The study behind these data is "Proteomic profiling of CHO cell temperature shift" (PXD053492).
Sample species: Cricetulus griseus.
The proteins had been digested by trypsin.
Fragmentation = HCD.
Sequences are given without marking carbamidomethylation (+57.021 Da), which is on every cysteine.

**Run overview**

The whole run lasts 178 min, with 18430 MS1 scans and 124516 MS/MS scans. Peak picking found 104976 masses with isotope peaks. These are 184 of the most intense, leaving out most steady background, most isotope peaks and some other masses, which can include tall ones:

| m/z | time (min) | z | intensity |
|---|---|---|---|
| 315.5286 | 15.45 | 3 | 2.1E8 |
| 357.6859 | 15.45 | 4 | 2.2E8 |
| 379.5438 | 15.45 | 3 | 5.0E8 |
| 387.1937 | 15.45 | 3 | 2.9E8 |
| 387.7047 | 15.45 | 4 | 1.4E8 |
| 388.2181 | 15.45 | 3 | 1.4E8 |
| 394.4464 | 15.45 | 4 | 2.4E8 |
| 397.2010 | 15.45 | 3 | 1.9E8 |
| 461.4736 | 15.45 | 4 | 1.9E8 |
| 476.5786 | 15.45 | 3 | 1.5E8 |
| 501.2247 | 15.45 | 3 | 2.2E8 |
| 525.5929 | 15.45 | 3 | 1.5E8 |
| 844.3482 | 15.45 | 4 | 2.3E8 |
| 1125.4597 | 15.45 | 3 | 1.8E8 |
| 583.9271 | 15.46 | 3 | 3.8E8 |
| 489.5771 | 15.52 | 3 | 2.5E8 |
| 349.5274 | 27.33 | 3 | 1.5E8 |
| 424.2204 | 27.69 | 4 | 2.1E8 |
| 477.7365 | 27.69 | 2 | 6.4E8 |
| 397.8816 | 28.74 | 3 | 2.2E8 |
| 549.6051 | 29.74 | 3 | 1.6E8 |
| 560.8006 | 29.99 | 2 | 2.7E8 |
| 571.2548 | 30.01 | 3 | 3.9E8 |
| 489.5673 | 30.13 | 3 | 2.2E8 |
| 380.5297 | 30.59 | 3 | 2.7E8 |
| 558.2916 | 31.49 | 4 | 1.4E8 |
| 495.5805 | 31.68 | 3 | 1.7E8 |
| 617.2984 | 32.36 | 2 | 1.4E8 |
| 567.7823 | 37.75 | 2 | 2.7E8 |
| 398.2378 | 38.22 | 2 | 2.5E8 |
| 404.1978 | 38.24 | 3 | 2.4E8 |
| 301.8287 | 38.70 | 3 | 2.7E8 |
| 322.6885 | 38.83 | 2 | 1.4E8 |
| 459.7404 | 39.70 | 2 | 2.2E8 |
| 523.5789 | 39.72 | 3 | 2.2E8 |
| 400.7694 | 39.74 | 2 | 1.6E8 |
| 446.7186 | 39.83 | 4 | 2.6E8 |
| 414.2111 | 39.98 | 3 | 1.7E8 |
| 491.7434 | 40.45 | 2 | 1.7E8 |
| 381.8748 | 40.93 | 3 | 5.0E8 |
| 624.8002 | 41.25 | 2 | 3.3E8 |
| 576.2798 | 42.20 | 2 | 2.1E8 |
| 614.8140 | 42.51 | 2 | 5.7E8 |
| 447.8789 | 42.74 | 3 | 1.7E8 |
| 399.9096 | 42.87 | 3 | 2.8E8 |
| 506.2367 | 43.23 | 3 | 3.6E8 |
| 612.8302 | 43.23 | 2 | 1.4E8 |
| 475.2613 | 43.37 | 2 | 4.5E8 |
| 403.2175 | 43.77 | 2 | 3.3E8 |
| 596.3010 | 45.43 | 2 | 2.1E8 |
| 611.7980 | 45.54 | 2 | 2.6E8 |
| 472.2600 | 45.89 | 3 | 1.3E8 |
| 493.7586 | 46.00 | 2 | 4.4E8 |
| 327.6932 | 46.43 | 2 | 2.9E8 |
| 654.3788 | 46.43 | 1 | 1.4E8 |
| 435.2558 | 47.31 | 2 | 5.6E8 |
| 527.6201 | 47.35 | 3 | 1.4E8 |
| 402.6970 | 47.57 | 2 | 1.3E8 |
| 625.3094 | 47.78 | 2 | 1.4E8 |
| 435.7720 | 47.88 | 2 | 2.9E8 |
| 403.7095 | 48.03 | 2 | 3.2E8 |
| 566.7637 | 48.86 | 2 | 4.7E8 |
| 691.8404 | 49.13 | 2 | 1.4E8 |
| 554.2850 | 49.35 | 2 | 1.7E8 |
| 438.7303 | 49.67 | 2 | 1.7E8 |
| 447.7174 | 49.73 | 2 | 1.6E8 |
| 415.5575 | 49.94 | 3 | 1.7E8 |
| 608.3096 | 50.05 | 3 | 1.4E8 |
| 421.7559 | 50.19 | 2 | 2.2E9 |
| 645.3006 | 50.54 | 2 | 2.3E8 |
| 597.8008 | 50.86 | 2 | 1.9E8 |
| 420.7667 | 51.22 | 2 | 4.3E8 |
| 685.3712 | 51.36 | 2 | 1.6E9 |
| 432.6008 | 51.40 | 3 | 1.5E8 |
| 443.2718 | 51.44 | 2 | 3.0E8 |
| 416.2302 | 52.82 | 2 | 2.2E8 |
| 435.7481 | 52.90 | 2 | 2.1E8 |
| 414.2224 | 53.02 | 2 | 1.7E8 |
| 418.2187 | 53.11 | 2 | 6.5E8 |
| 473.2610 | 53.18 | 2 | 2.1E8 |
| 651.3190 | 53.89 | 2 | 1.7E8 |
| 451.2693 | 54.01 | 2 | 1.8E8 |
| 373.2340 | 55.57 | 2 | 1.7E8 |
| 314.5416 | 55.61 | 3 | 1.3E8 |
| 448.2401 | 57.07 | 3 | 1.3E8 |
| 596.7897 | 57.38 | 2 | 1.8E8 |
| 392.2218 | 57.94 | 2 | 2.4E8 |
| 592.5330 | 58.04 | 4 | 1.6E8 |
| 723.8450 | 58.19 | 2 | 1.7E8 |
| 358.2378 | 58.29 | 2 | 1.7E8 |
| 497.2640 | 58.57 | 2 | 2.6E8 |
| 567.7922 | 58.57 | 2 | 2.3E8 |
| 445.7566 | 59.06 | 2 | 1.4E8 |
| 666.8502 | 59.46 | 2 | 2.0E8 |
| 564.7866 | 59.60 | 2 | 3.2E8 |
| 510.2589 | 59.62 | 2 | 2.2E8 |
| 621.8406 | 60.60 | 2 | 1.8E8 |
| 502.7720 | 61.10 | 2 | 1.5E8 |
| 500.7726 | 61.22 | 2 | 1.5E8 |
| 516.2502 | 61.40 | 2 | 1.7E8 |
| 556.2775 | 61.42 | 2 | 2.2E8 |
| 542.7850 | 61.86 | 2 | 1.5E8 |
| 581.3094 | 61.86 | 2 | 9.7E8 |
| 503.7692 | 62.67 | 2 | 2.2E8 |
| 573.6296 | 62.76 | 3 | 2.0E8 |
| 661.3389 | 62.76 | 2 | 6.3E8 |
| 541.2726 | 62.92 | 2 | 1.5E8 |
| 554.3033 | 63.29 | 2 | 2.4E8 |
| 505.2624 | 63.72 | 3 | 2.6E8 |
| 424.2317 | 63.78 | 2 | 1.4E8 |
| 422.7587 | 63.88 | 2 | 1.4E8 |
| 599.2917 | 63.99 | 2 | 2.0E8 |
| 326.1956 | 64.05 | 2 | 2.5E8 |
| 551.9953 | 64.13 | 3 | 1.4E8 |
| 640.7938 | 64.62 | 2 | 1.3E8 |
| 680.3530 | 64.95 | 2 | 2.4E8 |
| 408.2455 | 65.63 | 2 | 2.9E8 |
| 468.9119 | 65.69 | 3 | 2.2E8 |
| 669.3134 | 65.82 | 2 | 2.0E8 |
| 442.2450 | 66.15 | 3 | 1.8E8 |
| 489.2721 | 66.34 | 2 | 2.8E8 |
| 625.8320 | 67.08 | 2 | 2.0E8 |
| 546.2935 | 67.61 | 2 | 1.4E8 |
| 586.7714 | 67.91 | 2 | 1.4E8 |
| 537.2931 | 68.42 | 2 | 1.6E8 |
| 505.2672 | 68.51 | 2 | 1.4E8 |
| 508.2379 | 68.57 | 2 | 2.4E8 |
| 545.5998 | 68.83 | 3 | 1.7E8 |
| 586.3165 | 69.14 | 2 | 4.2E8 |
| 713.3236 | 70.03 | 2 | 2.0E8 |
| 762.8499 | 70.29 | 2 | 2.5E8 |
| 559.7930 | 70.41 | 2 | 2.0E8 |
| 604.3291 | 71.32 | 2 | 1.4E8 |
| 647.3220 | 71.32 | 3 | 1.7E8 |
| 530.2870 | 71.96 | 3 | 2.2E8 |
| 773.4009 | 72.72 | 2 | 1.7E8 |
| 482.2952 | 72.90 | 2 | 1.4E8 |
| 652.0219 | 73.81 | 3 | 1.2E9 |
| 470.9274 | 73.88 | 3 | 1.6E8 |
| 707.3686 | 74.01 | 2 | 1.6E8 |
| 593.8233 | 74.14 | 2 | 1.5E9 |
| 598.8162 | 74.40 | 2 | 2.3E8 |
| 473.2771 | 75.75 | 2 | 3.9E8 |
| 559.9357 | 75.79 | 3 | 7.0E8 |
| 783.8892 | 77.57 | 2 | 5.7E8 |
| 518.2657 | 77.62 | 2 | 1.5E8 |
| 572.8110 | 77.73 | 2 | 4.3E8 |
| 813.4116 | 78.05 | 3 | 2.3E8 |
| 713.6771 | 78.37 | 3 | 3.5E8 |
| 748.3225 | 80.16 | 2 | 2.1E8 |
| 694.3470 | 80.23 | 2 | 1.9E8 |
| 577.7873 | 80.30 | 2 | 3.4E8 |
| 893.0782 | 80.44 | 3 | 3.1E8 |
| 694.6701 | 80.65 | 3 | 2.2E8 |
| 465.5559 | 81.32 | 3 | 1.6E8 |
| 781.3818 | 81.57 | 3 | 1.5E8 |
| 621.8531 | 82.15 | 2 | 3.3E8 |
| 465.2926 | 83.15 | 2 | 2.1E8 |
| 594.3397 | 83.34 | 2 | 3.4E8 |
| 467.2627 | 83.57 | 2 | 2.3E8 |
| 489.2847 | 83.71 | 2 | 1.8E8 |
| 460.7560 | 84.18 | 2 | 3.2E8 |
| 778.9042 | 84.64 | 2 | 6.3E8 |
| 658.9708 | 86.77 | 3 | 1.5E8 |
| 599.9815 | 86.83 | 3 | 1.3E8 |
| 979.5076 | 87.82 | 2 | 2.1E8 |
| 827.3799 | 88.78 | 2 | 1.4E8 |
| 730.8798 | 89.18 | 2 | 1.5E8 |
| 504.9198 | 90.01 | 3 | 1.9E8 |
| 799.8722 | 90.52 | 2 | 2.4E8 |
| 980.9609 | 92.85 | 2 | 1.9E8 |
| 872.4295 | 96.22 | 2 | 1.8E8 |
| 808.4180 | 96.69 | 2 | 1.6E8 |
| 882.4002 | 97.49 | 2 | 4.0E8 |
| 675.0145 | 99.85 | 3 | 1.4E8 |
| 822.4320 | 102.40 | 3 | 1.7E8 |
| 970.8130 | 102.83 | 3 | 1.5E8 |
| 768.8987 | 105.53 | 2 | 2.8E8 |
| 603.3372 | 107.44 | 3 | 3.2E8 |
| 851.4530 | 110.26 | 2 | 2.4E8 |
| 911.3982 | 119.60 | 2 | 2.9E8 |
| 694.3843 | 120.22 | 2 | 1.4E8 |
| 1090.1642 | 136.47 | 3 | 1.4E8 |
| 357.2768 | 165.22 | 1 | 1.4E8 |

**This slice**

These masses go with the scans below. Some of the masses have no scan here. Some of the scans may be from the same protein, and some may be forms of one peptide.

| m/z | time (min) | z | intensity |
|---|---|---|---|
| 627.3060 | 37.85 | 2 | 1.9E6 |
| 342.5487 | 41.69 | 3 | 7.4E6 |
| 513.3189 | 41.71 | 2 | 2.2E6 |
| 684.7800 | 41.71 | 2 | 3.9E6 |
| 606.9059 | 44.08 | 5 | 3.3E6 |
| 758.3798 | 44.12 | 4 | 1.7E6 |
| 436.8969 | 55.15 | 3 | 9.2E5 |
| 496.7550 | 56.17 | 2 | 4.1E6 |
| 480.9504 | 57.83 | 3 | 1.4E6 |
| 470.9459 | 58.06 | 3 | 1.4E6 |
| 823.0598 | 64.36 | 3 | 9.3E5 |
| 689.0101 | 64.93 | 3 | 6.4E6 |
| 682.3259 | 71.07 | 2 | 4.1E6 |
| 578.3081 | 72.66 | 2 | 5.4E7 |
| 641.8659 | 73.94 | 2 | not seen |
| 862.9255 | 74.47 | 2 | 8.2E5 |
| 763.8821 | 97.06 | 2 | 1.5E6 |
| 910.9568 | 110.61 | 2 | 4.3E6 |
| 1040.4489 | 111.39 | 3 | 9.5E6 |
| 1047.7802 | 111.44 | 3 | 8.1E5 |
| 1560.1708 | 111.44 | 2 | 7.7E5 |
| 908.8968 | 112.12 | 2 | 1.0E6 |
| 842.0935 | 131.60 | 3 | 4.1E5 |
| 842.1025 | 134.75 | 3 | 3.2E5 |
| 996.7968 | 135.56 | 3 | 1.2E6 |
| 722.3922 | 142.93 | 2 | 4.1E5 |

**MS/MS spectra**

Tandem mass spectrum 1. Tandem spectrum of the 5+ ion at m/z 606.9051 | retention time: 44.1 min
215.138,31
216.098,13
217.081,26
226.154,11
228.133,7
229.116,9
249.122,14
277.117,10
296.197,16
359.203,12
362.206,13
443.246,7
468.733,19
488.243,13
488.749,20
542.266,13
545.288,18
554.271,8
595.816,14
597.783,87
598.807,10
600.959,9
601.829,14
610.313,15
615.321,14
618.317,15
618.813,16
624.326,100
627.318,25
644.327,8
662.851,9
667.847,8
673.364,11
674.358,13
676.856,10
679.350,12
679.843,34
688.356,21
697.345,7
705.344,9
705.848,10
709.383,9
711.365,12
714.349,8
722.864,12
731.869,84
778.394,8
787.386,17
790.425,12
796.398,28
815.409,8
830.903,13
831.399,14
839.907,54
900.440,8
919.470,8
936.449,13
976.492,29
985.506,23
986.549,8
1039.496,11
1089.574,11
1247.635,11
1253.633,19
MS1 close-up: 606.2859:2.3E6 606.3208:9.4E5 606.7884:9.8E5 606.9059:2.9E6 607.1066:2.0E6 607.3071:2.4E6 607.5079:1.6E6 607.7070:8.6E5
Fragment assignments: 790.425 is y6; 919.470 is y7 +E; 976.492 is y8 +G; 488.749 is y8^2+; 1089.574 is y9 +L; 545.288 is y9^2+; 595.816 is y10^2+ +T; 1247.635 is y11 +G; 624.326 is y11^2+; 688.356 is y12^2+ +Q; 731.869 is y13^2+ +S; 488.243 is y13^3+; 796.398 is y14^2+ +E; 839.907 is y15^2+ +S; 215.138 is b2 +LT; 443.246 is b4 +VE; 644.327 is b6 +NS; 598.807 is b11^2+; 1253.633 is b12 +G; 627.318 is b12^2+; 676.856 is b13^2+ +V; 615.321 is y11-H2O^2+; 679.350 is y12-H2O^2+; 679.843 is y12-NH3^2+; 722.864 is y13-H2O^2+; 787.386 is y14-H2O^2+; 830.903 is y15-H2O^2+; 831.399 is y15-NH3^2+; 296.197 is b3-H2O; 618.317 is b12-H2O^2+; 618.813 is b12-NH3^2+; 667.847 is b13-H2O^2+; 711.365 is b14-H2O^2+; 216.098 is int SQ; 217.081 is int SE; 226.154 is int PK; 229.116 is int VE; 610.313 is int PKPETG
Putative IDs:
1. LTVENSPKPETGVSESQGTLGEEEEKKK (very strong)
Source protein: Density-regulated protein (Denr, A0A8C2N3T0)

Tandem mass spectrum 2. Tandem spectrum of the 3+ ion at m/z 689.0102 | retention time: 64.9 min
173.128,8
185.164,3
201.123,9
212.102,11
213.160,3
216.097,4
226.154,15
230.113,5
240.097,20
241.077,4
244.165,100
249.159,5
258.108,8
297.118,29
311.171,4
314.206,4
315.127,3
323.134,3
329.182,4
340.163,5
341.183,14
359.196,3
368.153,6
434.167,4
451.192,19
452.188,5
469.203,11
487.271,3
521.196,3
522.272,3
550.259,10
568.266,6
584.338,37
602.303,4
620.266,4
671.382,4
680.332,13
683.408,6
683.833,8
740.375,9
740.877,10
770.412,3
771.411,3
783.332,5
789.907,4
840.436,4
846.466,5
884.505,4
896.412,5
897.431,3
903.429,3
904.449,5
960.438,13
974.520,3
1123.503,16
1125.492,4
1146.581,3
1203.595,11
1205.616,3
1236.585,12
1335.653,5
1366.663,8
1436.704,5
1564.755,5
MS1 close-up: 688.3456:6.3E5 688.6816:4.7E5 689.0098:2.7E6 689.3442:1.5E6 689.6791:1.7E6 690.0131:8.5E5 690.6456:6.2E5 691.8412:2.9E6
Fragment assignments: 244.165 is y2 +PK; 359.196 is y3 +D; 584.338 is y5 +PK; 683.408 is y6 +V; 846.466 is y7 +Y; 974.520 is y8 +Q; 1146.581 is y10 +GD; 1203.595 is y11 +G; 602.303 is y11^2+; 1366.663 is y12 +Y; 683.833 is y12^2+; 740.375 is y13^2+ +L; 789.907 is y14^2+ +V; 840.436 is y15^2+ +T; 904.449 is y17^2+ +GA; 258.108 is b2 +EQ; 315.127 is b3 +G; 226.154 is y2-H2O; 341.183 is y3-H2O; 240.097 is b2-H2O; 297.118 is b3-H2O; 368.153 is b4-H2O; 469.203 is b5-H2O; 568.266 is b6-H2O; 230.113 is a2; 173.128 is int TV-CO; 185.164 is int VL-CO; 201.123 is int TV; 213.160 is int VL; 314.206 is int TVL; 329.182 is int GATV; 740.877 is y13^2+ M+1
Putative IDs:
1. EQGATVLYGGDQYVPKDPK (very strong)
Source protein: 4-trimethylaminobutyraldehyde dehydrogenase (Aldh9a1, A0A8C2N043)

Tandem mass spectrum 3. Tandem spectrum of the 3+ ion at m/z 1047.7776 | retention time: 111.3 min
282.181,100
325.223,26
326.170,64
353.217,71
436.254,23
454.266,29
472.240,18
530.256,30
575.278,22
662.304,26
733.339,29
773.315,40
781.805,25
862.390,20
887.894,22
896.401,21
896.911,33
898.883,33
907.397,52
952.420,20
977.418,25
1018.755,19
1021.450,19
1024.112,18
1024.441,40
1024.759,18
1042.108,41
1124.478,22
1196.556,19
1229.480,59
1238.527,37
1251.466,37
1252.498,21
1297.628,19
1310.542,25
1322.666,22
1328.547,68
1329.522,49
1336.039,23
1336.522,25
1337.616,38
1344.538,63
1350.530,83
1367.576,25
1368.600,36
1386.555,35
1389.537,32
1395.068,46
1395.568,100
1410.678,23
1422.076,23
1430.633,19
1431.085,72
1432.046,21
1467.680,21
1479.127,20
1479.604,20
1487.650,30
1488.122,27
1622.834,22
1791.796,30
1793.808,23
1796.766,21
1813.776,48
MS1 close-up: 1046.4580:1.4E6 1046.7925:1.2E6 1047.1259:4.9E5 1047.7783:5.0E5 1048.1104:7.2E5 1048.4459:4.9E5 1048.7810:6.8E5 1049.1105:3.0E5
Fragment assignments: 575.278 is y5; 662.304 is y6 +S; 733.339 is y7 +A; 862.390 is y8 +E; 977.418 is y9 +D; 1124.478 is y10 +F; 1238.527 is y11 +N; 1367.576 is y12 +E; 1791.796 is y16; 896.401 is y16^2+; 1021.450 is y18^2+ +E(+21.98)V; 1344.538 is y24^2+; 1395.068 is y25^2+ +T; 282.181 is b3 +APL; 353.217 is b4 +A; 454.266 is b5 +T; 1251.466 is b12; 1350.530 is b13 +V; 887.894 is y16-NH3^2+; 1336.039 is y24-NH3^2+; 1386.555 is y25-NH3^2+; 1422.076 is y26-NH3^2+; 436.254 is b5-H2O; 325.223 is a4; 1042.108 is parent-NH3^3+; 326.170 is int PDL; 896.911 is y16^2+ M+1; 1395.568 is y25^2+ M+1
Putative IDs:
1. APLATGEDDDDEVPDLVENFDEASKNEAN plus a sodium ion in place of a proton (+21.982 Da), site not determined (strong)
Source protein: Transcription factor BTF3 (A0A8C2LNH2)

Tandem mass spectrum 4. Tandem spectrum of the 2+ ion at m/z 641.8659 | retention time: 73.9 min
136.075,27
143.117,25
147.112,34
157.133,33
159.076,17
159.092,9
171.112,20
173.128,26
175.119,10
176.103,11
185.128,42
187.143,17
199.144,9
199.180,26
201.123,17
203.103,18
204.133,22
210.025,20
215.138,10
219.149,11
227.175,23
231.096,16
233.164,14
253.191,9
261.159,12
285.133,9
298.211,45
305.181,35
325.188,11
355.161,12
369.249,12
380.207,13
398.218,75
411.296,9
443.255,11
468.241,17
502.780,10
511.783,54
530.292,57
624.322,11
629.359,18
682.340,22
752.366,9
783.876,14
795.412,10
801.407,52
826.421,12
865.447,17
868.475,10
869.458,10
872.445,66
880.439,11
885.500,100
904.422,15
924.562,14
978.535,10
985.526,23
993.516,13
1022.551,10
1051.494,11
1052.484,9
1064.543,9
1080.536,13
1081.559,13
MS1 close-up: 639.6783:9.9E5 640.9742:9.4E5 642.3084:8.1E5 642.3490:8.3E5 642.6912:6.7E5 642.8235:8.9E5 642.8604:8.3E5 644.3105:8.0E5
Fragment assignments: 147.112 is y1 +K; 204.133 is y2 +G; 305.181 is y3 +T; 530.292 is y5 +PQ; 629.359 is y6 +V; 801.407 is y8 +GD; 872.445 is y9 +A; 985.526 is y10 +L; 185.128 is b2 +AL; 298.211 is b3 +L; 411.296 is b4 +L; 157.133 is a2; 325.188 is int VPQ
Putative IDs:
1. ALLLAGDVPQTGK (very strong)
Source protein: Large ribosomal subunit protein mL46 (Mrpl46, A0A8C2LH65)

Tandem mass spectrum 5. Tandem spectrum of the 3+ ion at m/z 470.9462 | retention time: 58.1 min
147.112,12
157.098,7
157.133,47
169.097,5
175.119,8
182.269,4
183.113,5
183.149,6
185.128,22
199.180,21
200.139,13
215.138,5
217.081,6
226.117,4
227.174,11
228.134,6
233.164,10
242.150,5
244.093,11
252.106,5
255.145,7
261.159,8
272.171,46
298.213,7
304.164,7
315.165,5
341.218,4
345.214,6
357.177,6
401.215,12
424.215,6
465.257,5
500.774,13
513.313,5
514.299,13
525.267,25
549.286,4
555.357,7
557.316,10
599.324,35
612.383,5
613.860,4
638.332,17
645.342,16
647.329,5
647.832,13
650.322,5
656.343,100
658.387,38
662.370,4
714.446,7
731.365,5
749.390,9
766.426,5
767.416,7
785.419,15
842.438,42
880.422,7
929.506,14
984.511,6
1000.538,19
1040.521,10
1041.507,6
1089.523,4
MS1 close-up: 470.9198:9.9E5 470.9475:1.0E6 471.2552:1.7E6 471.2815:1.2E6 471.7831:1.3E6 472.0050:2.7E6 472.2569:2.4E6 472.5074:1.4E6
Relative to scan 4, the neutral mass is about 128.10 Da heavier. Shared peaks include scan 4's b2, b3 and y1. Shifted by that mass: scan 4's y5 to 658.387 (y6 here), y8 to 929.506 (y9 here), y9 to 1000.538 (y10 here).
Fragment assignments: 147.112 is y1 +K; 658.387 is y6; 929.506 is y9 +GDV; 465.257 is y9^2+; 1000.538 is y10 +A; 500.774 is y10^2+; 557.316 is y11^2+ +L; 613.860 is y12^2+ +L; 185.128 is b2 +AL; 298.213 is b3 +L; 157.133 is a2; 242.150 is int LAG; 244.093 is int AGD; 357.177 is int LAGD
Putative IDs:
1. ALLLAGDVPQTGKK (strong)
Source protein: Large ribosomal subunit protein mL46 (Mrpl46, A0A8C2LH65)
Probable co-eluting peptide: VNGRPLEMIEPR, charge 3, m/z 470.92; its peaks: 175.119 is y1; 272.171 is y2; 401.215 is y3; 514.299 is y4; 645.342 is y5; 984.511 is y8

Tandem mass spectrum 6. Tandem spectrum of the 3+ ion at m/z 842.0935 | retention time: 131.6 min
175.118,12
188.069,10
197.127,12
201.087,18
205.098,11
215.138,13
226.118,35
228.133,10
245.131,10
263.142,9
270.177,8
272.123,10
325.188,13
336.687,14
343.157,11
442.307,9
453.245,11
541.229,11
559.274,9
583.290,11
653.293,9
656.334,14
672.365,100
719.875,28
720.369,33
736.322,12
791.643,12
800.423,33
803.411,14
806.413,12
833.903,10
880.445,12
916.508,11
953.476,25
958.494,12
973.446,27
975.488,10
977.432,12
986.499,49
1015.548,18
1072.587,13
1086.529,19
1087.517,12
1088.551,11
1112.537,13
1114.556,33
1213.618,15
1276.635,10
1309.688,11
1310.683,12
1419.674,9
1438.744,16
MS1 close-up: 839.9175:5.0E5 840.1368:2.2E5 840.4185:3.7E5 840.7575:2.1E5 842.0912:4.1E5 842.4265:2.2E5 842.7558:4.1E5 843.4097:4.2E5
Fragment assignments: 175.118 is y1 +R; 672.365 is y6; 336.687 is y6^2+; 800.423 is y7 +Q; 986.499 is y8 +W; 1114.556 is y9 +Q; 1213.618 is y10 +V; 1438.744 is y12 +PQ; 719.875 is y12^2+; 656.334 is b6; 973.446 is b8 +WM; 1086.529 is b9 +L; 197.127 is int TL-H2O; 215.138 is int TL; 226.118 is int PQ; 228.133 is int QV; 245.131 is int ML; 325.188 is int PQV; 453.245 is int PQVQ
Putative IDs:
1. LGDQELWMLPQVQWQPGETLR (strong)
Source protein: Large ribosomal subunit protein mL46 (Mrpl46, A0A8C2LH65)

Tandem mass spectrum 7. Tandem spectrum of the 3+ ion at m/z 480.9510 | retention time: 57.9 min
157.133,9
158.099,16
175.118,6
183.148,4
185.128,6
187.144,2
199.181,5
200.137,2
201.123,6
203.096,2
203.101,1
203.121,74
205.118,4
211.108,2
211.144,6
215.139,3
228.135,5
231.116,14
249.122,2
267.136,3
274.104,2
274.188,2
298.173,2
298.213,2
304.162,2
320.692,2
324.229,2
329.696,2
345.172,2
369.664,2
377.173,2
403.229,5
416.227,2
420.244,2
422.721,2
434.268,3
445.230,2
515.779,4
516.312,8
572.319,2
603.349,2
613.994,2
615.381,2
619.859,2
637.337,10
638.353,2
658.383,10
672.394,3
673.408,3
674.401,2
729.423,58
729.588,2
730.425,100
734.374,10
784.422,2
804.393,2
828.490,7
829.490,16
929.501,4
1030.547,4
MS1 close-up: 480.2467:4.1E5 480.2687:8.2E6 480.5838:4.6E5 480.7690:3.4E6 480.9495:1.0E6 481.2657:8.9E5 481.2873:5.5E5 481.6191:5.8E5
Fragment assignments: 658.383 is y6; 329.696 is y6^2+; 929.501 is y9 +GDV; 1030.547 is y10 +T; 515.779 is y10^2+; 572.319 is y11^2+ +L; 185.128 is b2 +AL; 298.213 is b3 +L; 320.692 is y6-H2O^2+; 619.859 is y12-H2O^2+; 157.133 is a2
Putative IDs:
1. ALLLTGDVPQTGKK (moderate)
Source protein: a variant or close relative of Large ribosomal subunit protein mL46 (Mrpl46, A0A8C2LH65), if the peptide is right
Probable co-eluting peptide: MVGGVLVER, charge 2, m/z 480.27; its peaks: 175.118 is y1; 231.116 is b2; 304.162 is y2; 403.229 is y3; 516.312 is y4; 615.381 is y5; 729.423 is y7; 828.490 is y8

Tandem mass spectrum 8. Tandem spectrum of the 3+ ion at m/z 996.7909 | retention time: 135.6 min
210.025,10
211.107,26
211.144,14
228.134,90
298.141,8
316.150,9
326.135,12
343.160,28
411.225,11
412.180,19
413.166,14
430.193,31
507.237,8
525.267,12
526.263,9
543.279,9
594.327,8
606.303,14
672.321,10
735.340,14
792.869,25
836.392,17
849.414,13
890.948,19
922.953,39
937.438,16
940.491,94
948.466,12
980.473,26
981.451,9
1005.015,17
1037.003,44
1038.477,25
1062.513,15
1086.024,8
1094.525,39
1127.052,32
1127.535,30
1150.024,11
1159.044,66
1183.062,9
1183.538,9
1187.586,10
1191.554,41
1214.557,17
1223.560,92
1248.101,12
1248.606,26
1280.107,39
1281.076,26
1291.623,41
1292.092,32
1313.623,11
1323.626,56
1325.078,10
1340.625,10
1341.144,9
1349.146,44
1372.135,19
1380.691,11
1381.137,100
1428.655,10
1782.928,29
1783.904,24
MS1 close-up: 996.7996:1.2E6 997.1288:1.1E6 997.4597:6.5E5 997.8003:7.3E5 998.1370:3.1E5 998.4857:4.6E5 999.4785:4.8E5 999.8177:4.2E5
Fragment assignments: 507.237 is y4; 606.303 is y5 +V; 735.340 is y6 +E; 836.392 is y7 +T; 937.438 is y8 +T; 1038.477 is y9 +T; 1313.623 is y11 +QF; 1428.655 is y12 +D; 792.869 is y13^2+ +R; 849.414 is y14^2+ +L; 922.953 is y15^2+ +F; 980.473 is y16^2+ +D; 1037.003 is y17^2+ +L; 1094.525 is y18^2+ +D; 1159.044 is y19^2+ +E; 1223.560 is y20^2+ +E; 1280.107 is y21^2+ +L; 1323.626 is y22^2+ +S; 1381.137 is y23^2+ +D; 228.134 is b2 +NL; 343.160 is b3 +D; 430.193 is b4 +S; 543.279 is b5 +L; 672.321 is b6 +E; 1127.535 is b19^2+; 1372.135 is b23^2+; 890.948 is y15-CH4SO^2+; 948.466 is y16-CH4SO^2+; 1005.015 is y17-CH4SO^2+; 1086.024 is y18-NH3^2+; 1127.052 is y19-CH4SO^2+; 1150.024 is y19-H2O^2+; 1214.557 is y20-H2O^2+; 1248.101 is y21-CH4SO^2+; 1291.623 is y22-CH4SO^2+; 1349.146 is y23-CH4SO^2+; 211.107 is b2-NH3; 326.135 is b3-NH3; 412.180 is b4-H2O; 413.166 is b4-NH3; 525.267 is b5-H2O; 1183.062 is b20-H2O^2+; 1183.538 is b20-NH3^2+; 298.141 is int LDS-H2O; 316.150 is int LDS; 1248.606 is y21-CH4SO^2+ M+1
Putative IDs:
1. NLDSLEEDLDFLRDQFTTTEVNM(+15.99)AR (strong)
Source protein: Prefoldin subunit 3 (Vbp1, A0A061HZ44)

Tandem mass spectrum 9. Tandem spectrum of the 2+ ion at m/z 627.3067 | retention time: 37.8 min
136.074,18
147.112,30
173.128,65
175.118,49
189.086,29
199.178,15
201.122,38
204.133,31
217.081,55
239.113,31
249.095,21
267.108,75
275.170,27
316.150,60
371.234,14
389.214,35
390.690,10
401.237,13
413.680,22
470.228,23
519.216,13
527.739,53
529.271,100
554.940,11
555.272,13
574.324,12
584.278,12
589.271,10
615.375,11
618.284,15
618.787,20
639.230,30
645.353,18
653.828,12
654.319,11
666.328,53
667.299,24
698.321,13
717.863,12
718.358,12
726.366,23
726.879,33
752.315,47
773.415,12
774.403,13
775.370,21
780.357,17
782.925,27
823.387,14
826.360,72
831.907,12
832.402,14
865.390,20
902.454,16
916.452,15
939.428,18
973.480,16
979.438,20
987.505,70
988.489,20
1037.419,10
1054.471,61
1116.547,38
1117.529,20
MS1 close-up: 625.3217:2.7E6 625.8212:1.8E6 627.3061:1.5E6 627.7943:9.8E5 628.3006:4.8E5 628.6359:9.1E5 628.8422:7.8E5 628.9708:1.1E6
Fragment assignments: 147.112 is y1 +K; 204.133 is y2 +G; 275.170 is y3 +A; 389.214 is y4 +N; 615.375 is y6 +LI; 916.452 is y9 +DAD; 987.505 is y10 +A; 1116.547 is y11 +E; 267.108 is b2 +HE; 639.230 is b6; 752.315 is b7 +L; 865.390 is b8 +I; 979.438 is b9 +N; 249.095 is b2-H2O; 239.113 is a2; 618.787 is parent-NH3^2+
Putative IDs:
1. HEADADLINAGK (very strong)
Source protein: Succinyl-CoA:3-ketoacid-coenzyme A transferase (Oxct1, G3HHF3)

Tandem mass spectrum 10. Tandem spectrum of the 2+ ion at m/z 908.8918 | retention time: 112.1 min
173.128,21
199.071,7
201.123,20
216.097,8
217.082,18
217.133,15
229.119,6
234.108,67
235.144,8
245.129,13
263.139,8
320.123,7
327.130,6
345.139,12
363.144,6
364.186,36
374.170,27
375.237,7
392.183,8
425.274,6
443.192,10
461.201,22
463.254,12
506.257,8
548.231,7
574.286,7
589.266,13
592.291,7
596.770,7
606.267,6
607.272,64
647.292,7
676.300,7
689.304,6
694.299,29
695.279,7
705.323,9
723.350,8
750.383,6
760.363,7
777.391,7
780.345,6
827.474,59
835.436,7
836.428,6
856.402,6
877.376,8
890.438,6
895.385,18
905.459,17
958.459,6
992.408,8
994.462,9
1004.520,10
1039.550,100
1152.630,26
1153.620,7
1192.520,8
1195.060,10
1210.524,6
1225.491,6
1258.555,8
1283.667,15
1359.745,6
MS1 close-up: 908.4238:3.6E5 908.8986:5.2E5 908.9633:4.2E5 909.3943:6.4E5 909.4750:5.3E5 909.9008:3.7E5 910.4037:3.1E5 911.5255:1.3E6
Fragment assignments: 234.108 is y2 +SQ; 363.144 is y3 +E; 607.272 is y5 +PF; 694.299 is y6 +S; 1225.491 is y11; 201.123 is b2 +TV; 364.186 is b3 +Y; 463.254 is b4 +V; 592.291 is b5 +E; 723.350 is b6 +M; 780.345 is b7 +G; 895.385 is b8 +D; 994.462 is b9 +V; 1210.524 is b11 +ES; 216.097 is y2-H2O; 217.082 is y2-NH3; 345.139 is y3-H2O; 589.266 is y5-H2O; 676.300 is y6-H2O; 574.286 is b5-H2O; 705.323 is b6-H2O; 877.376 is b8-H2O; 1192.520 is b11-H2O; 173.128 is a2; 217.133 is int PF-CO; 229.119 is int VE; 235.144 is int VY-CO; 245.129 is int PF; 263.139 is int VY; 374.170 is int PFE; 392.183 is int YVE; 461.201 is int ESPF
Putative IDs:
1. TVYVEMGDVESPFESQ (strong)
Source protein: 4-trimethylaminobutyraldehyde dehydrogenase (Aldh9a1, A0A8C2N043)

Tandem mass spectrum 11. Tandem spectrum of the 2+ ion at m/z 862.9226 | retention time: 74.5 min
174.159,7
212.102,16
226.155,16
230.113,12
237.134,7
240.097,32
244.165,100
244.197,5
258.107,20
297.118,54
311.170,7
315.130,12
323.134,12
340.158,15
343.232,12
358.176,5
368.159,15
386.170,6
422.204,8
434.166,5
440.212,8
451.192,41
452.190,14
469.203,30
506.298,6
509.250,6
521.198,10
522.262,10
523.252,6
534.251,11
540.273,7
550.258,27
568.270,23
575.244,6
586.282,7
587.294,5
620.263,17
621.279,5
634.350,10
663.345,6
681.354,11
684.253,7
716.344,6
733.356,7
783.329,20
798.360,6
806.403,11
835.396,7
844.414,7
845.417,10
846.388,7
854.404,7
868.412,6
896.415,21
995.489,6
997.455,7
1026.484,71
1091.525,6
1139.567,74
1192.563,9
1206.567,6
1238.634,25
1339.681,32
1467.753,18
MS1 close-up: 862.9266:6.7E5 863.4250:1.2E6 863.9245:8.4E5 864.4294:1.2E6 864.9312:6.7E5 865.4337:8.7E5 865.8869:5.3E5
Relative to scan 2, the neutral mass is about 340.18 Da lighter. Shared peaks include scan 2's b2, b3 and y2. Moved by the same mass: that scan's y6 to 343.232 (y3 here), y7 to 506.298 (y4 here), y8 to 634.350 (y5 here), y10 to 806.403 (y7 here), y12 to 1026.484 (y9 here).
Fragment assignments: 244.165 is y2 +PK; 343.232 is y3 +V; 506.298 is y4 +Y; 634.350 is y5 +Q; 806.403 is y7 +GD; 1026.484 is y9 +YG; 1139.567 is y10 +L; 1238.634 is y11 +V; 1339.681 is y12 +T; 1467.753 is y14 +GA; 258.107 is b2 +EQ; 315.130 is b3 +G; 386.170 is b4 +A; 586.282 is b6 +TV; 226.155 is y2-H2O; 846.388 is y8-NH3; 240.097 is b2-H2O; 297.118 is b3-H2O; 368.159 is b4-H2O; 469.203 is b5-H2O; 568.270 is b6-H2O; 681.354 is b7-H2O; 844.414 is b8-H2O; 230.113 is a2; 854.404 is parent-NH3^2+
Putative IDs:
1. EQGATVLYGGDQYVPK (very strong)
Source protein: 4-trimethylaminobutyraldehyde dehydrogenase (Aldh9a1, A0A8C2N043)

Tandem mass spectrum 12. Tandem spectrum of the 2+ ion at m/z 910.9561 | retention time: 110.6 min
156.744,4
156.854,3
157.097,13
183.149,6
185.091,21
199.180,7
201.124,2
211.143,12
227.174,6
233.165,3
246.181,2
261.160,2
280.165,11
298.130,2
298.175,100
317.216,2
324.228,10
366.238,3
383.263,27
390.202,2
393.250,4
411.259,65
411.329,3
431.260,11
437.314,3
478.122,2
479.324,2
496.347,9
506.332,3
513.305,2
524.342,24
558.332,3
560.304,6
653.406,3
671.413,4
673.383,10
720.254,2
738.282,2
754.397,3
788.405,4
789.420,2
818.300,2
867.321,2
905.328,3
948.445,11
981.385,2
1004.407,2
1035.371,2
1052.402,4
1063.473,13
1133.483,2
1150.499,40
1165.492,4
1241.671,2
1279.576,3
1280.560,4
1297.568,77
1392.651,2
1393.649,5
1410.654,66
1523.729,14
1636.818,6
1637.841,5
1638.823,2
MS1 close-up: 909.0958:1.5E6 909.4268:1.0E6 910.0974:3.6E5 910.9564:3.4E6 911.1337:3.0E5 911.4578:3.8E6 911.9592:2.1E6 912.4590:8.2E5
Fragment assignments: 246.181 is y2 +VK; 317.216 is y3 +A; 431.260 is y4 +N; 560.304 is y5 +E; 673.383 is y6 +L; 788.405 is y7 +D; 948.445 is y8 +C; 1063.473 is y9 +D; 1150.499 is y10 +S; 1297.568 is y11 +F; 1410.654 is y12 +I; 1523.729 is y13 +I; 1636.818 is y14 +L; 185.091 is b2 +SP; 298.175 is b3 +L; 411.259 is b4 +I; 524.342 is b5 +I; 671.413 is b6 +F; 1133.483 is y10-NH3; 1392.651 is y12-H2O; 280.165 is b3-H2O; 393.250 is b4-H2O; 506.332 is b5-H2O; 653.406 is b6-H2O; 157.097 is a2; 383.263 is a4; 496.347 is a5; 183.149 is int PL-CO; 199.180 is int LI-CO; 211.143 is int PL; 227.174 is int LI; 233.165 is int IF-CO; 261.160 is int IF; 324.228 is int PLI; 437.314 is int PLII; 478.122 is int SDCD
Putative IDs:
1. SPLIIFSDCDLENAVK (very strong)
Source protein: 4-trimethylaminobutyraldehyde dehydrogenase (Aldh9a1, A0A8C2N043)

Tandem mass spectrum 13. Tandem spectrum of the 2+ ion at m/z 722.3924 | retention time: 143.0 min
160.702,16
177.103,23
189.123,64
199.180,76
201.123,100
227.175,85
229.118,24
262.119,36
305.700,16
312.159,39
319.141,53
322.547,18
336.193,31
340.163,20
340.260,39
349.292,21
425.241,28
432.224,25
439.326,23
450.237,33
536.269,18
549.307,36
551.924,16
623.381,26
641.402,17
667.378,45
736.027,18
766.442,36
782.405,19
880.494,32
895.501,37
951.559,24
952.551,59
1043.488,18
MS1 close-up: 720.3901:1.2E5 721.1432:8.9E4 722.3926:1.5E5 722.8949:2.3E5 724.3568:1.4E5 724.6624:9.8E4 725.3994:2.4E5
Fragment assignments: 189.123 is y2 +GL; 336.193 is y3 +F; 450.237 is y5 +GG; 549.307 is y6 +V; 229.118 is b2 +DI; 782.405 is b8; 895.501 is b9 +L; 201.123 is a2; 262.119 is int GGF; 319.141 is int GGFG; 340.163 is int PNGA
Putative IDs:
1. DIPNGATLLVGGFGL (strong)
Source protein: Succinyl-CoA:3-ketoacid-coenzyme A transferase (Oxct1, G3HHF3)

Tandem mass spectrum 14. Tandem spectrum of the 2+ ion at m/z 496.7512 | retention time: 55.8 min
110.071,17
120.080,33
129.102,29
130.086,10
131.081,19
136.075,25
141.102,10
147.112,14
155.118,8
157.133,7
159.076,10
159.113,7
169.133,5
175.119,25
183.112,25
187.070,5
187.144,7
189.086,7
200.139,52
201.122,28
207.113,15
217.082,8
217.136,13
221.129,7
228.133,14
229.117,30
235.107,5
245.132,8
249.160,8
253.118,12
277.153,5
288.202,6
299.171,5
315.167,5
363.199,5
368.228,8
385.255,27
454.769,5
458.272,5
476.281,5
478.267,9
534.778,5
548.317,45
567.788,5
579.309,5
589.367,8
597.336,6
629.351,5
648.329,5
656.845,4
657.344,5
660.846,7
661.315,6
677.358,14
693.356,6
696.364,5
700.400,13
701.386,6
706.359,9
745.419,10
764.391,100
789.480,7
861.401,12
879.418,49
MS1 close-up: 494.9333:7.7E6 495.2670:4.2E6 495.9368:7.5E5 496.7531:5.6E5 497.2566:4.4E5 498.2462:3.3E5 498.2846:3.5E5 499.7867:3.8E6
Fragment assignments: 175.119 is y1 +R; 288.202 is y2 +L; 385.255 is y3 +P; 548.317 is y4 +Y; 677.358 is y5 +E; 764.391 is y6 +S; 879.418 is y7 +D; 229.117 is b2 +LD; 368.228 is y3-NH3; 861.401 is y7-H2O; 201.122 is a2; 189.086 is int SE-CO; 217.082 is int SE; 136.075 is immonium Y
Putative IDs:
1. LDSEYPLR (very strong)
Source protein: Density-regulated protein (Denr, A0A8C2N3T0)

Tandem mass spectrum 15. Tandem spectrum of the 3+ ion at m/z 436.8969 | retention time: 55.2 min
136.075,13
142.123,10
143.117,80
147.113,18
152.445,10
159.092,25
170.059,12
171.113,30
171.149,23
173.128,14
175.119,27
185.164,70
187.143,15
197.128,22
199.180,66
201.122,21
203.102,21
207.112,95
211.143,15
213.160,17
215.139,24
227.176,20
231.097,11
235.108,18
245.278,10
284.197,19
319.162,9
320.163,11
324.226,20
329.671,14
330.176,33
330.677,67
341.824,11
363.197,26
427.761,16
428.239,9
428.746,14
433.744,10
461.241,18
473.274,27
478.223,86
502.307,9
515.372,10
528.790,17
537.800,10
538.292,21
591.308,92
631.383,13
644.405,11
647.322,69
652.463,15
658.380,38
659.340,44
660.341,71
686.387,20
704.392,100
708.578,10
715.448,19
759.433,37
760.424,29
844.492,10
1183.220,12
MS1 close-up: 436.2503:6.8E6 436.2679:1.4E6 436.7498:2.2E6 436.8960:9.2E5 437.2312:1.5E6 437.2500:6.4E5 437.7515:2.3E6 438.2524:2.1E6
Fragment assignments: 175.119 is y1 +R; 515.372 is y4 +VLK; 644.405 is y5 +E; 715.448 is y6 +A; 844.492 is y7 +E; 473.274 is y8^2+ +T; 537.800 is y9^2+ +E; 235.108 is b2 +SF; 528.790 is y9-H2O^2+; 207.112 is a2
Putative IDs:
1. SFETEAEVLKR (strong)
Source protein: 4-trimethylaminobutyraldehyde dehydrogenase (Aldh9a1, A0A8C2N043)

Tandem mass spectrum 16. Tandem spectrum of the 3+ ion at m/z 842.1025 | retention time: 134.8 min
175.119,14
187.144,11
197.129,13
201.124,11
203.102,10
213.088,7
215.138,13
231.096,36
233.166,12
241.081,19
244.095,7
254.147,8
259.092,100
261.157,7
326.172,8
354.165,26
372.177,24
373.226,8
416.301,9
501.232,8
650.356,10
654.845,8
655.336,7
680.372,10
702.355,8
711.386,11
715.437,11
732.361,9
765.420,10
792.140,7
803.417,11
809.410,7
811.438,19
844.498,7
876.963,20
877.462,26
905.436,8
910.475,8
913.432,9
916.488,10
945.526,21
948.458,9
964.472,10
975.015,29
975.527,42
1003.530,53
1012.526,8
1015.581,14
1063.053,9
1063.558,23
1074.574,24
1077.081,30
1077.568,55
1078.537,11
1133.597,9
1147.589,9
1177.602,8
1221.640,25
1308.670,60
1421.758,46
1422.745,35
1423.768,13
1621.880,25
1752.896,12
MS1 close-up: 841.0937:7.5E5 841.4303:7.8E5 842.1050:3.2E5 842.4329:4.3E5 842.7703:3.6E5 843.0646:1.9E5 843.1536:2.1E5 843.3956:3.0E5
Relative to scan 15, this peptide measures about 1215.62 Da heavier. Recurring here: that scan's y1, y6 and y7.
Fragment assignments: 175.119 is y1 +R; 416.301 is y3 +LK; 715.437 is y6 +AEV; 844.498 is y7 +E; 945.526 is y8 +T; 1074.574 is y9 +E; 1221.640 is y10 +F; 1308.670 is y11 +S; 654.845 is y11^2+; 1421.758 is y12 +L; 711.386 is y12^2+; 1621.880 is y14 +SI; 811.438 is y14^2+; 1752.896 is y15 +M; 876.963 is y15^2+; 975.015 is y17^2+ +PV; 1003.530 is y18^2+ +G; 1077.081 is y19^2+ +F; 1133.597 is y20^2+ +I; 259.092 is b2 +EE; 372.177 is b3 +I; 241.081 is b2-H2O; 354.165 is b3-H2O; 501.232 is b4-H2O; 231.096 is a2; 197.129 is int PV; 201.124 is int SI; 233.166 is int IF-CO; 254.147 is int GPV; 261.157 is int IF; 877.462 is y15^2+ M+1
Putative IDs:
1. EEIFGPVMSILSFETEAEVLKR (very strong)
Source protein: 4-trimethylaminobutyraldehyde dehydrogenase (Aldh9a1, A0A8C2N043)

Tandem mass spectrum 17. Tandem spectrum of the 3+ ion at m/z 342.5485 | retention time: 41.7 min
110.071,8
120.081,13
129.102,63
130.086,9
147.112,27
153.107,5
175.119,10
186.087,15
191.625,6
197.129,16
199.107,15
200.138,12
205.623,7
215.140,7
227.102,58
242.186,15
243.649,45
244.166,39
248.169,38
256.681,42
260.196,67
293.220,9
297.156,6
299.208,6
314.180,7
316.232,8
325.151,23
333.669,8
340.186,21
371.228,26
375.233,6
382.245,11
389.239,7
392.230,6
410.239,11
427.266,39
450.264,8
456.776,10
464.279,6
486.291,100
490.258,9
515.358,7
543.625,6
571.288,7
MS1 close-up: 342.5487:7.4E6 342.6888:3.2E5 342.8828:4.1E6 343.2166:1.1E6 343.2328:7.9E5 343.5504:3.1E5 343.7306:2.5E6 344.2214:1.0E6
Fragment assignments: 147.112 is y1 +K; 260.196 is y2 +I; 389.239 is y3 +E; 486.291 is y4 +P; 243.649 is y4^2+; 456.776 is y8^2+; 242.186 is b2 +LK; 299.208 is b3 +G; 427.266 is b4 +Q; 129.102 is y1-H2O; 130.086 is y1-NH3; 371.228 is y3-H2O; 410.239 is b4-NH3; 205.623 is b4-NH3^2+; 186.087 is int GQ; 199.107 is int PE-CO; 227.102 is int PE; 314.180 is int KGQ; 340.186 is int IPE
Putative IDs:
1. LKGQIPEIK (very strong)
Source protein: Prefoldin subunit 3 (Vbp1, A0A061HZ44)

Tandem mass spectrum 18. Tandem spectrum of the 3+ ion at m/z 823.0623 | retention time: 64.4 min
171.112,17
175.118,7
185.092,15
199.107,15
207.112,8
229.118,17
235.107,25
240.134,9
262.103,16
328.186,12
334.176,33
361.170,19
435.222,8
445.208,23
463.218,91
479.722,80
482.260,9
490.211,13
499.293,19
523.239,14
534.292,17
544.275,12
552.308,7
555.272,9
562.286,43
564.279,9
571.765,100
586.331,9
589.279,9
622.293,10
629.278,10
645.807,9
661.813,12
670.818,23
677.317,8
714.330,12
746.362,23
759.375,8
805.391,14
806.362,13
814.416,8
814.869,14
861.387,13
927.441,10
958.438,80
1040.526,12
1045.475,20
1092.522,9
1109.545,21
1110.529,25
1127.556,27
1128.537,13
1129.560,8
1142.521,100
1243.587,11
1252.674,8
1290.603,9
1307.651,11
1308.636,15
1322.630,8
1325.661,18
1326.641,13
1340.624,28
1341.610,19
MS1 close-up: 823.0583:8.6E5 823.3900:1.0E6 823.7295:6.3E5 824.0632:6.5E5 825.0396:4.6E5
Fragment assignments: 175.118 is y1 +R; 586.331 is y5; 746.362 is y6 +C; 861.387 is y7 +D; 958.438 is y8 +P; 479.722 is y8^2+; 1045.475 is y9 +S; 523.239 is y9^2+; 1142.521 is y10 +P; 571.765 is y10^2+; 1243.587 is y11 +T; 622.293 is y11^2+; 1340.624 is y12 +P; 670.818 is y12^2+; 714.330 is y13^2+ +S; 499.293 is b4; 927.441 is b8; 1040.526 is b9 +L; 1127.556 is b10 +S; 564.279 is b10^2+; 1325.661 is b12 +PT; 1322.630 is y12-H2O; 661.813 is y12-H2O^2+; 240.134 is b2-NH3; 482.260 is b4-NH3; 1109.545 is b10-H2O; 1110.529 is b10-NH3; 555.272 is b10-H2O^2+; 1307.651 is b12-H2O; 1308.636 is b12-NH3; 171.112 is int PT-CO; 185.092 is int SP; 199.107 is int PT; 229.118 is int DL; 629.278 is int PESDLS
Putative IDs:
1. QKLEPESDLSPTPSPDCSPNLR (very strong)
Source protein: 5-cytosine rRNA methyltransferase NSUN4 (Nsun4, G3GYM9)

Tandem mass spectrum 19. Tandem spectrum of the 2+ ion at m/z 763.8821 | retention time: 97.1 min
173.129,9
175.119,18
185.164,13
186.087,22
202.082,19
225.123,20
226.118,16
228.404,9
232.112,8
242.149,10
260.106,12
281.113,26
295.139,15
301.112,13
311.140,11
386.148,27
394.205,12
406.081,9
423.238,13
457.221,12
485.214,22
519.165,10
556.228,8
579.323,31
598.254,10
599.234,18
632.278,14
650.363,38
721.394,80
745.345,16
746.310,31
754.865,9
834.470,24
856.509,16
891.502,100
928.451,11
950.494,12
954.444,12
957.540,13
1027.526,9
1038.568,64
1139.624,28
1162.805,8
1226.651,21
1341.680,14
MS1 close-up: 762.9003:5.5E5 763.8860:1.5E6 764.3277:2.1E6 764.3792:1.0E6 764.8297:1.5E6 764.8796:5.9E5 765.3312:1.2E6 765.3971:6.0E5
Fragment assignments: 175.119 is y1 +R; 423.238 is y3 +FT; 579.323 is y5 +GV; 650.363 is y6 +A; 721.394 is y7 +A; 834.470 is y8 +L; 891.502 is y9 +G; 1038.568 is y10 +F; 1139.624 is y11 +T; 1226.651 is y12 +S; 1341.680 is y13 +D; 186.087 is b2 +AN; 301.112 is b3 +D; 754.865 is parent-H2O^2+; 242.149 is int GLA
Putative IDs:
1. ANDSTFGLAAGVFTR (very strong)
Source protein: 4-trimethylaminobutyraldehyde dehydrogenase (Aldh9a1, A0A8C2N043)

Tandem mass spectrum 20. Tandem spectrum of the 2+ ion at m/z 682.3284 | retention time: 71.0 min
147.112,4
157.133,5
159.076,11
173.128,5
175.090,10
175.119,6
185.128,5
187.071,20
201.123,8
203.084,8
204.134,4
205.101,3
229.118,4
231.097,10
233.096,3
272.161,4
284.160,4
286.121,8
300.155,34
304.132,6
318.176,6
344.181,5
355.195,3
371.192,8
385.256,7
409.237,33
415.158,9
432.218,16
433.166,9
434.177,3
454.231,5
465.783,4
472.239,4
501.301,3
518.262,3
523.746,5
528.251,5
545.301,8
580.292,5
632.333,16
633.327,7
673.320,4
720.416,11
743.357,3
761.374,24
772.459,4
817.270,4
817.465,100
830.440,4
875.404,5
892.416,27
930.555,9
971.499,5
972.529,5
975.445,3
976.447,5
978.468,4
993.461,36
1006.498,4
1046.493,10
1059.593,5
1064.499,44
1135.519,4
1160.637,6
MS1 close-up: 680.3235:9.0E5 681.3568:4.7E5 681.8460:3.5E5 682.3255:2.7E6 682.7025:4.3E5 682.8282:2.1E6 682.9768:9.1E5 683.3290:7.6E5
Fragment assignments: 147.112 is y1 +K; 204.134 is y2 +G; 318.176 is y3 +N; 432.218 is y4 +N; 545.301 is y5 +I; 632.333 is y6 +S; 761.374 is y7 +E; 892.416 is y8 +M; 993.461 is y9 +T; 1064.499 is y10 +A; 187.071 is b2 +DA; 300.155 is b3 +I; 371.192 is b4 +A; 472.239 is b5 +T; 975.445 is y9-H2O; 523.746 is y10-H2O^2+; 580.292 is y11-H2O^2+; 454.231 is b5-H2O; 159.076 is a2; 272.161 is a3; 673.320 is parent-H2O^2+; 157.133 is int AI-CO; 173.128 is int SI-CO; 185.128 is int AI; 201.123 is int SI; 205.101 is int TM-CO; 233.096 is int TM; 286.121 is int ATM-H2O; 304.132 is int ATM
Putative IDs:
1. DAIATMESINNGK (very strong)
Source protein: 4-trimethylaminobutyraldehyde dehydrogenase (Aldh9a1, A0A8C2N043)

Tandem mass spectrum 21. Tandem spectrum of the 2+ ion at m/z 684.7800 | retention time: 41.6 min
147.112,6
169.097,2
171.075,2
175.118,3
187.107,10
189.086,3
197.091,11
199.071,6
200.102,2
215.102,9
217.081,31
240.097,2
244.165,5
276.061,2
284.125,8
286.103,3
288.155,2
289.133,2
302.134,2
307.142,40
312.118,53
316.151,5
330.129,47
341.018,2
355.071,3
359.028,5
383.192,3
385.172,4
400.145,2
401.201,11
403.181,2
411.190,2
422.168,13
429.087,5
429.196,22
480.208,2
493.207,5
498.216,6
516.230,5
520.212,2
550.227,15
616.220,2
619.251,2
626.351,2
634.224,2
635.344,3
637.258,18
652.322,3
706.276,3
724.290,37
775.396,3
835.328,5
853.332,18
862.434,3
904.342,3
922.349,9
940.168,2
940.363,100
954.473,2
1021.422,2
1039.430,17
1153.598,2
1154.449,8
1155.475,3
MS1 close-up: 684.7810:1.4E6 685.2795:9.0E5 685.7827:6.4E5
Fragment assignments: 147.112 is y1 +K; 307.142 is y2 +C; 422.168 is y3 +D; 493.207 is y4 +A; 550.227 is y5 +G; 637.258 is y6 +S; 724.290 is y7 +S; 853.332 is y8 +E; 940.363 is y9 +S; 1039.430 is y10 +V; 1154.449 is y11 +D; 215.102 is b2 +(+42.01)-AT; 330.129 is b3 +D; 429.196 is b4 +V; 516.230 is b5 +S; 289.133 is y2-H2O; 619.251 is y6-H2O; 706.276 is y7-H2O; 835.328 is y8-H2O; 922.349 is y9-H2O; 1021.422 is y10-H2O; 197.091 is b2-H2O; 312.118 is b3-H2O; 411.190 is b4-H2O; 498.216 is b5-H2O; 187.107 is a2; 302.134 is a3; 401.201 is a4; 189.086 is int TD-CO; 199.071 is int TD-H2O; 217.081 is int TD; 276.061 is int DC; 316.151 is int TDV; 403.181 is int TDVS
Putative IDs:
1. (+42.01)-ATDVSESSGADCK (very strong)
Source protein: Density-regulated protein (Denr, A0A8C2N3T0)

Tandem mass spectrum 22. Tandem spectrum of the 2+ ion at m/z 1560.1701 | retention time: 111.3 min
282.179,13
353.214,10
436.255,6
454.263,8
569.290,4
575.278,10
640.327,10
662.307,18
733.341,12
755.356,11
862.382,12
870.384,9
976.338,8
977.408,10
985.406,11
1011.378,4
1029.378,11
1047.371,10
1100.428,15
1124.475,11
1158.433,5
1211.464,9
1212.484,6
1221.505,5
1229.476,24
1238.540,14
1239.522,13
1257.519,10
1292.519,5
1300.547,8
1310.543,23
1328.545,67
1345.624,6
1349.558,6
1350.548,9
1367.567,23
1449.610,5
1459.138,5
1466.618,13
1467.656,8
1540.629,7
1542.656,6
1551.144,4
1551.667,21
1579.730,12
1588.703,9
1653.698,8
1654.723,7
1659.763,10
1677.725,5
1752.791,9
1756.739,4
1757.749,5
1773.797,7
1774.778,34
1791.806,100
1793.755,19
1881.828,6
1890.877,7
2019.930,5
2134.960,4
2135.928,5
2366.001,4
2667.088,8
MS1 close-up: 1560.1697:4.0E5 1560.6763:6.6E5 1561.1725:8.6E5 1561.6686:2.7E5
Against scan 3, the neutral mass is about 21.99 Da lighter. Shared peaks include scan 3's y6, y7, y8, y9, y10, y11, y12 and y16. Moved by the same mass: scan 3's b12 to 1229.476, b13 to 1328.545.
Fragment assignments: 575.278 is y5; 662.307 is y6 +S; 733.341 is y7 +A; 862.382 is y8 +E; 977.408 is y9 +D; 1124.475 is y10 +F; 1238.540 is y11 +N; 1367.567 is y12 +E; 1466.618 is y13 +V; 1579.730 is y14 +L; 1791.806 is y16 +PD; 1890.877 is y17 +V; 2019.930 is y18 +E; 2134.960 is y19 +D; 282.179 is b3 +APL; 353.214 is b4 +A; 454.263 is b5 +T; 640.327 is b7 +GE; 755.356 is b8 +D; 870.384 is b9 +D; 985.406 is b10 +D; 1100.428 is b11 +D; 1229.476 is b12 +E; 1328.545 is b13 +V; 1540.629 is b15 +PD; 1653.698 is b16 +L; 1752.791 is b17 +V; 1881.828 is b18 +E; 1221.505 is y11-NH3; 1349.558 is y12-H2O; 1350.548 is y12-NH3; 1449.610 is y13-NH3; 1677.725 is y15-NH3; 1773.797 is y16-H2O; 1774.778 is y16-NH3; 436.255 is b5-H2O; 1211.464 is b12-H2O; 1310.543 is b13-H2O; 1300.547 is a13; 1551.144 is parent-H2O^2+; 1551.667 is parent-NH3^2+; 569.290 is int PLATGE
Putative IDs:
1. APLATGEDDDDEVPDLVENFDEASKNEAN (very strong)
Source protein: Transcription factor BTF3 (A0A8C2LNH2)

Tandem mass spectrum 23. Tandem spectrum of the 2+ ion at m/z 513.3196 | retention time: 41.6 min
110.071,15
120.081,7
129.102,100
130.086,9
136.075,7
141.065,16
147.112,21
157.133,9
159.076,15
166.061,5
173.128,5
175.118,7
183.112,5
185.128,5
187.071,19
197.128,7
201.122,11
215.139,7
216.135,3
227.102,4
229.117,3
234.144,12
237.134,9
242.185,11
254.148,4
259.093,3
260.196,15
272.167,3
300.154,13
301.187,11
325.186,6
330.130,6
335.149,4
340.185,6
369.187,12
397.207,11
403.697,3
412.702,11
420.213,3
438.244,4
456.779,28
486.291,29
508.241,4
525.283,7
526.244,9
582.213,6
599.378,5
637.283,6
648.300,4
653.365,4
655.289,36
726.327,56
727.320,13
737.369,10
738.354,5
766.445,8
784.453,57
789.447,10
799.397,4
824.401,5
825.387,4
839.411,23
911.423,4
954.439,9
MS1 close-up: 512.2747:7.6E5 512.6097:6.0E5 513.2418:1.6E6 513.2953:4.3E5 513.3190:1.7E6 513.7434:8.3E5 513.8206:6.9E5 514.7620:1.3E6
Same neutral mass as scan 17, at another charge and at about the same time. Recurring here: scan 17's b2, y1, y2, y4 and y8^2+.
Fragment assignments: 147.112 is y1 +K; 260.196 is y2 +I; 486.291 is y4 +PE; 599.378 is y5 +I; 784.453 is y7 +GQ; 456.779 is y8^2+ +K; 242.185 is b2 +LK; 766.445 is b7; 129.102 is y1-H2O; 130.086 is y1-NH3; 340.185 is int IPE
Putative IDs:
1. LKGQIPEIK (very strong)
Source protein: Prefoldin subunit 3 (Vbp1, A0A061HZ44)

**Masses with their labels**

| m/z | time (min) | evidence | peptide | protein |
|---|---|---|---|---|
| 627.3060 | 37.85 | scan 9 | HEADADLINAGK | Oxct1 |
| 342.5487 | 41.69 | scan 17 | LKGQIPEIK | Vbp1 |
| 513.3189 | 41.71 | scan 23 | LKGQIPEIK | Vbp1 |
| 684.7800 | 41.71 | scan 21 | (+42.01)-ATDVSESSGADCK | Denr |
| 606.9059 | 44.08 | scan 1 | LTVENSPKPETGVSESQGTLGEEEEKKK | Denr |
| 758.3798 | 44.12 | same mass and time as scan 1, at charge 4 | LTVENSPKPETGVSESQGTLGEEEEKKK | Denr |
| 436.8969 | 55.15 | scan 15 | SFETEAEVLKR | Aldh9a1 |
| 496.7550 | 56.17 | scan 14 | LDSEYPLR | Denr |
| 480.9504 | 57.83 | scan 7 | ALLLTGDVPQTGKK (uncertain) | a variant or close relative of Mrpl46, if the peptide is right |
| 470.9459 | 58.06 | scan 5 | ALLLAGDVPQTGKK | Mrpl46 |
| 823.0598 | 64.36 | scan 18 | QKLEPESDLSPTPSPDCSPNLR | Nsun4 |
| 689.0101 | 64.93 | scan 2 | EQGATVLYGGDQYVPKDPK | Aldh9a1 |
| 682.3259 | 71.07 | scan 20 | DAIATMESINNGK | Aldh9a1 |
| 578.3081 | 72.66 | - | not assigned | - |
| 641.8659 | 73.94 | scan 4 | ALLLAGDVPQTGK | Mrpl46 |
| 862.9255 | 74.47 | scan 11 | EQGATVLYGGDQYVPK | Aldh9a1 |
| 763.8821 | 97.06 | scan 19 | ANDSTFGLAAGVFTR | Aldh9a1 |
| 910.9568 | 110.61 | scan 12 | SPLIIFSDCDLENAVK | Aldh9a1 |
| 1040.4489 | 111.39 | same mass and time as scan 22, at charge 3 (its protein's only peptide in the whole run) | APLATGEDDDDEVPDLVENFDEASKNEAN | Transcription factor BTF3 (A0A8C2LNH2) (rests on one peptide) |
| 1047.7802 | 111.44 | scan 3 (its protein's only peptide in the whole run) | APLATGEDDDDEVPDLVENFDEASKNEAN + a sodium ion in place of a proton (+21.982 Da) (site open) | Transcription factor BTF3 (A0A8C2LNH2) (rests on one peptide) |
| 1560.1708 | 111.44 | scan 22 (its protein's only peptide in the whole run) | APLATGEDDDDEVPDLVENFDEASKNEAN | Transcription factor BTF3 (A0A8C2LNH2) (rests on one peptide) |
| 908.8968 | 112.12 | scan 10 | TVYVEMGDVESPFESQ | Aldh9a1 |
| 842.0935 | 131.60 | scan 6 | LGDQELWMLPQVQWQPGETLR | Mrpl46 |
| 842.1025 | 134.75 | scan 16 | EEIFGPVMSILSFETEAEVLKR | Aldh9a1 |
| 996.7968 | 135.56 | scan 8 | NLDSLEEDLDFLRDQFTTTEVNM(+15.99)AR | Vbp1 |
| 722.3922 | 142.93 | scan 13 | DIPNGATLLVGGFGL | Oxct1 |

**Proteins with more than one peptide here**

- Scans 1, 14 and 21: 3 peptides of Density-regulated protein (Denr, A0A8C2N3T0). These scans cover residues 2-14, 23-30 and 68-95 of its 198 residues.
- Scans 2, 10, 11, 12, 15, 16, 19 and 20: 8 peptides of 4-trimethylaminobutyraldehyde dehydrogenase (Aldh9a1, A0A8C2N043). These scans cover residues 113-125, 283-298, 372-390, 414-450 and 506-521 of its 521 residues.
- Scans 4, 5 and 6: 3 peptides of Large ribosomal subunit protein mL46 (Mrpl46, A0A8C2LH65). These scans cover residues 166-186 and 237-250 of its 280 residues. Scan 7 may belong here too.
- Scans 8, 17 and 23: 2 peptides of Prefoldin subunit 3 (Vbp1, A0A061HZ44). These scans cover residues 73-81 and 153-177 of its 196 residues.
- Scans 9 and 13: 2 peptides of Succinyl-CoA:3-ketoacid-coenzyme A transferase (Oxct1, G3HHF3). These scans cover residues 52-66 and 357-368 of its 520 residues.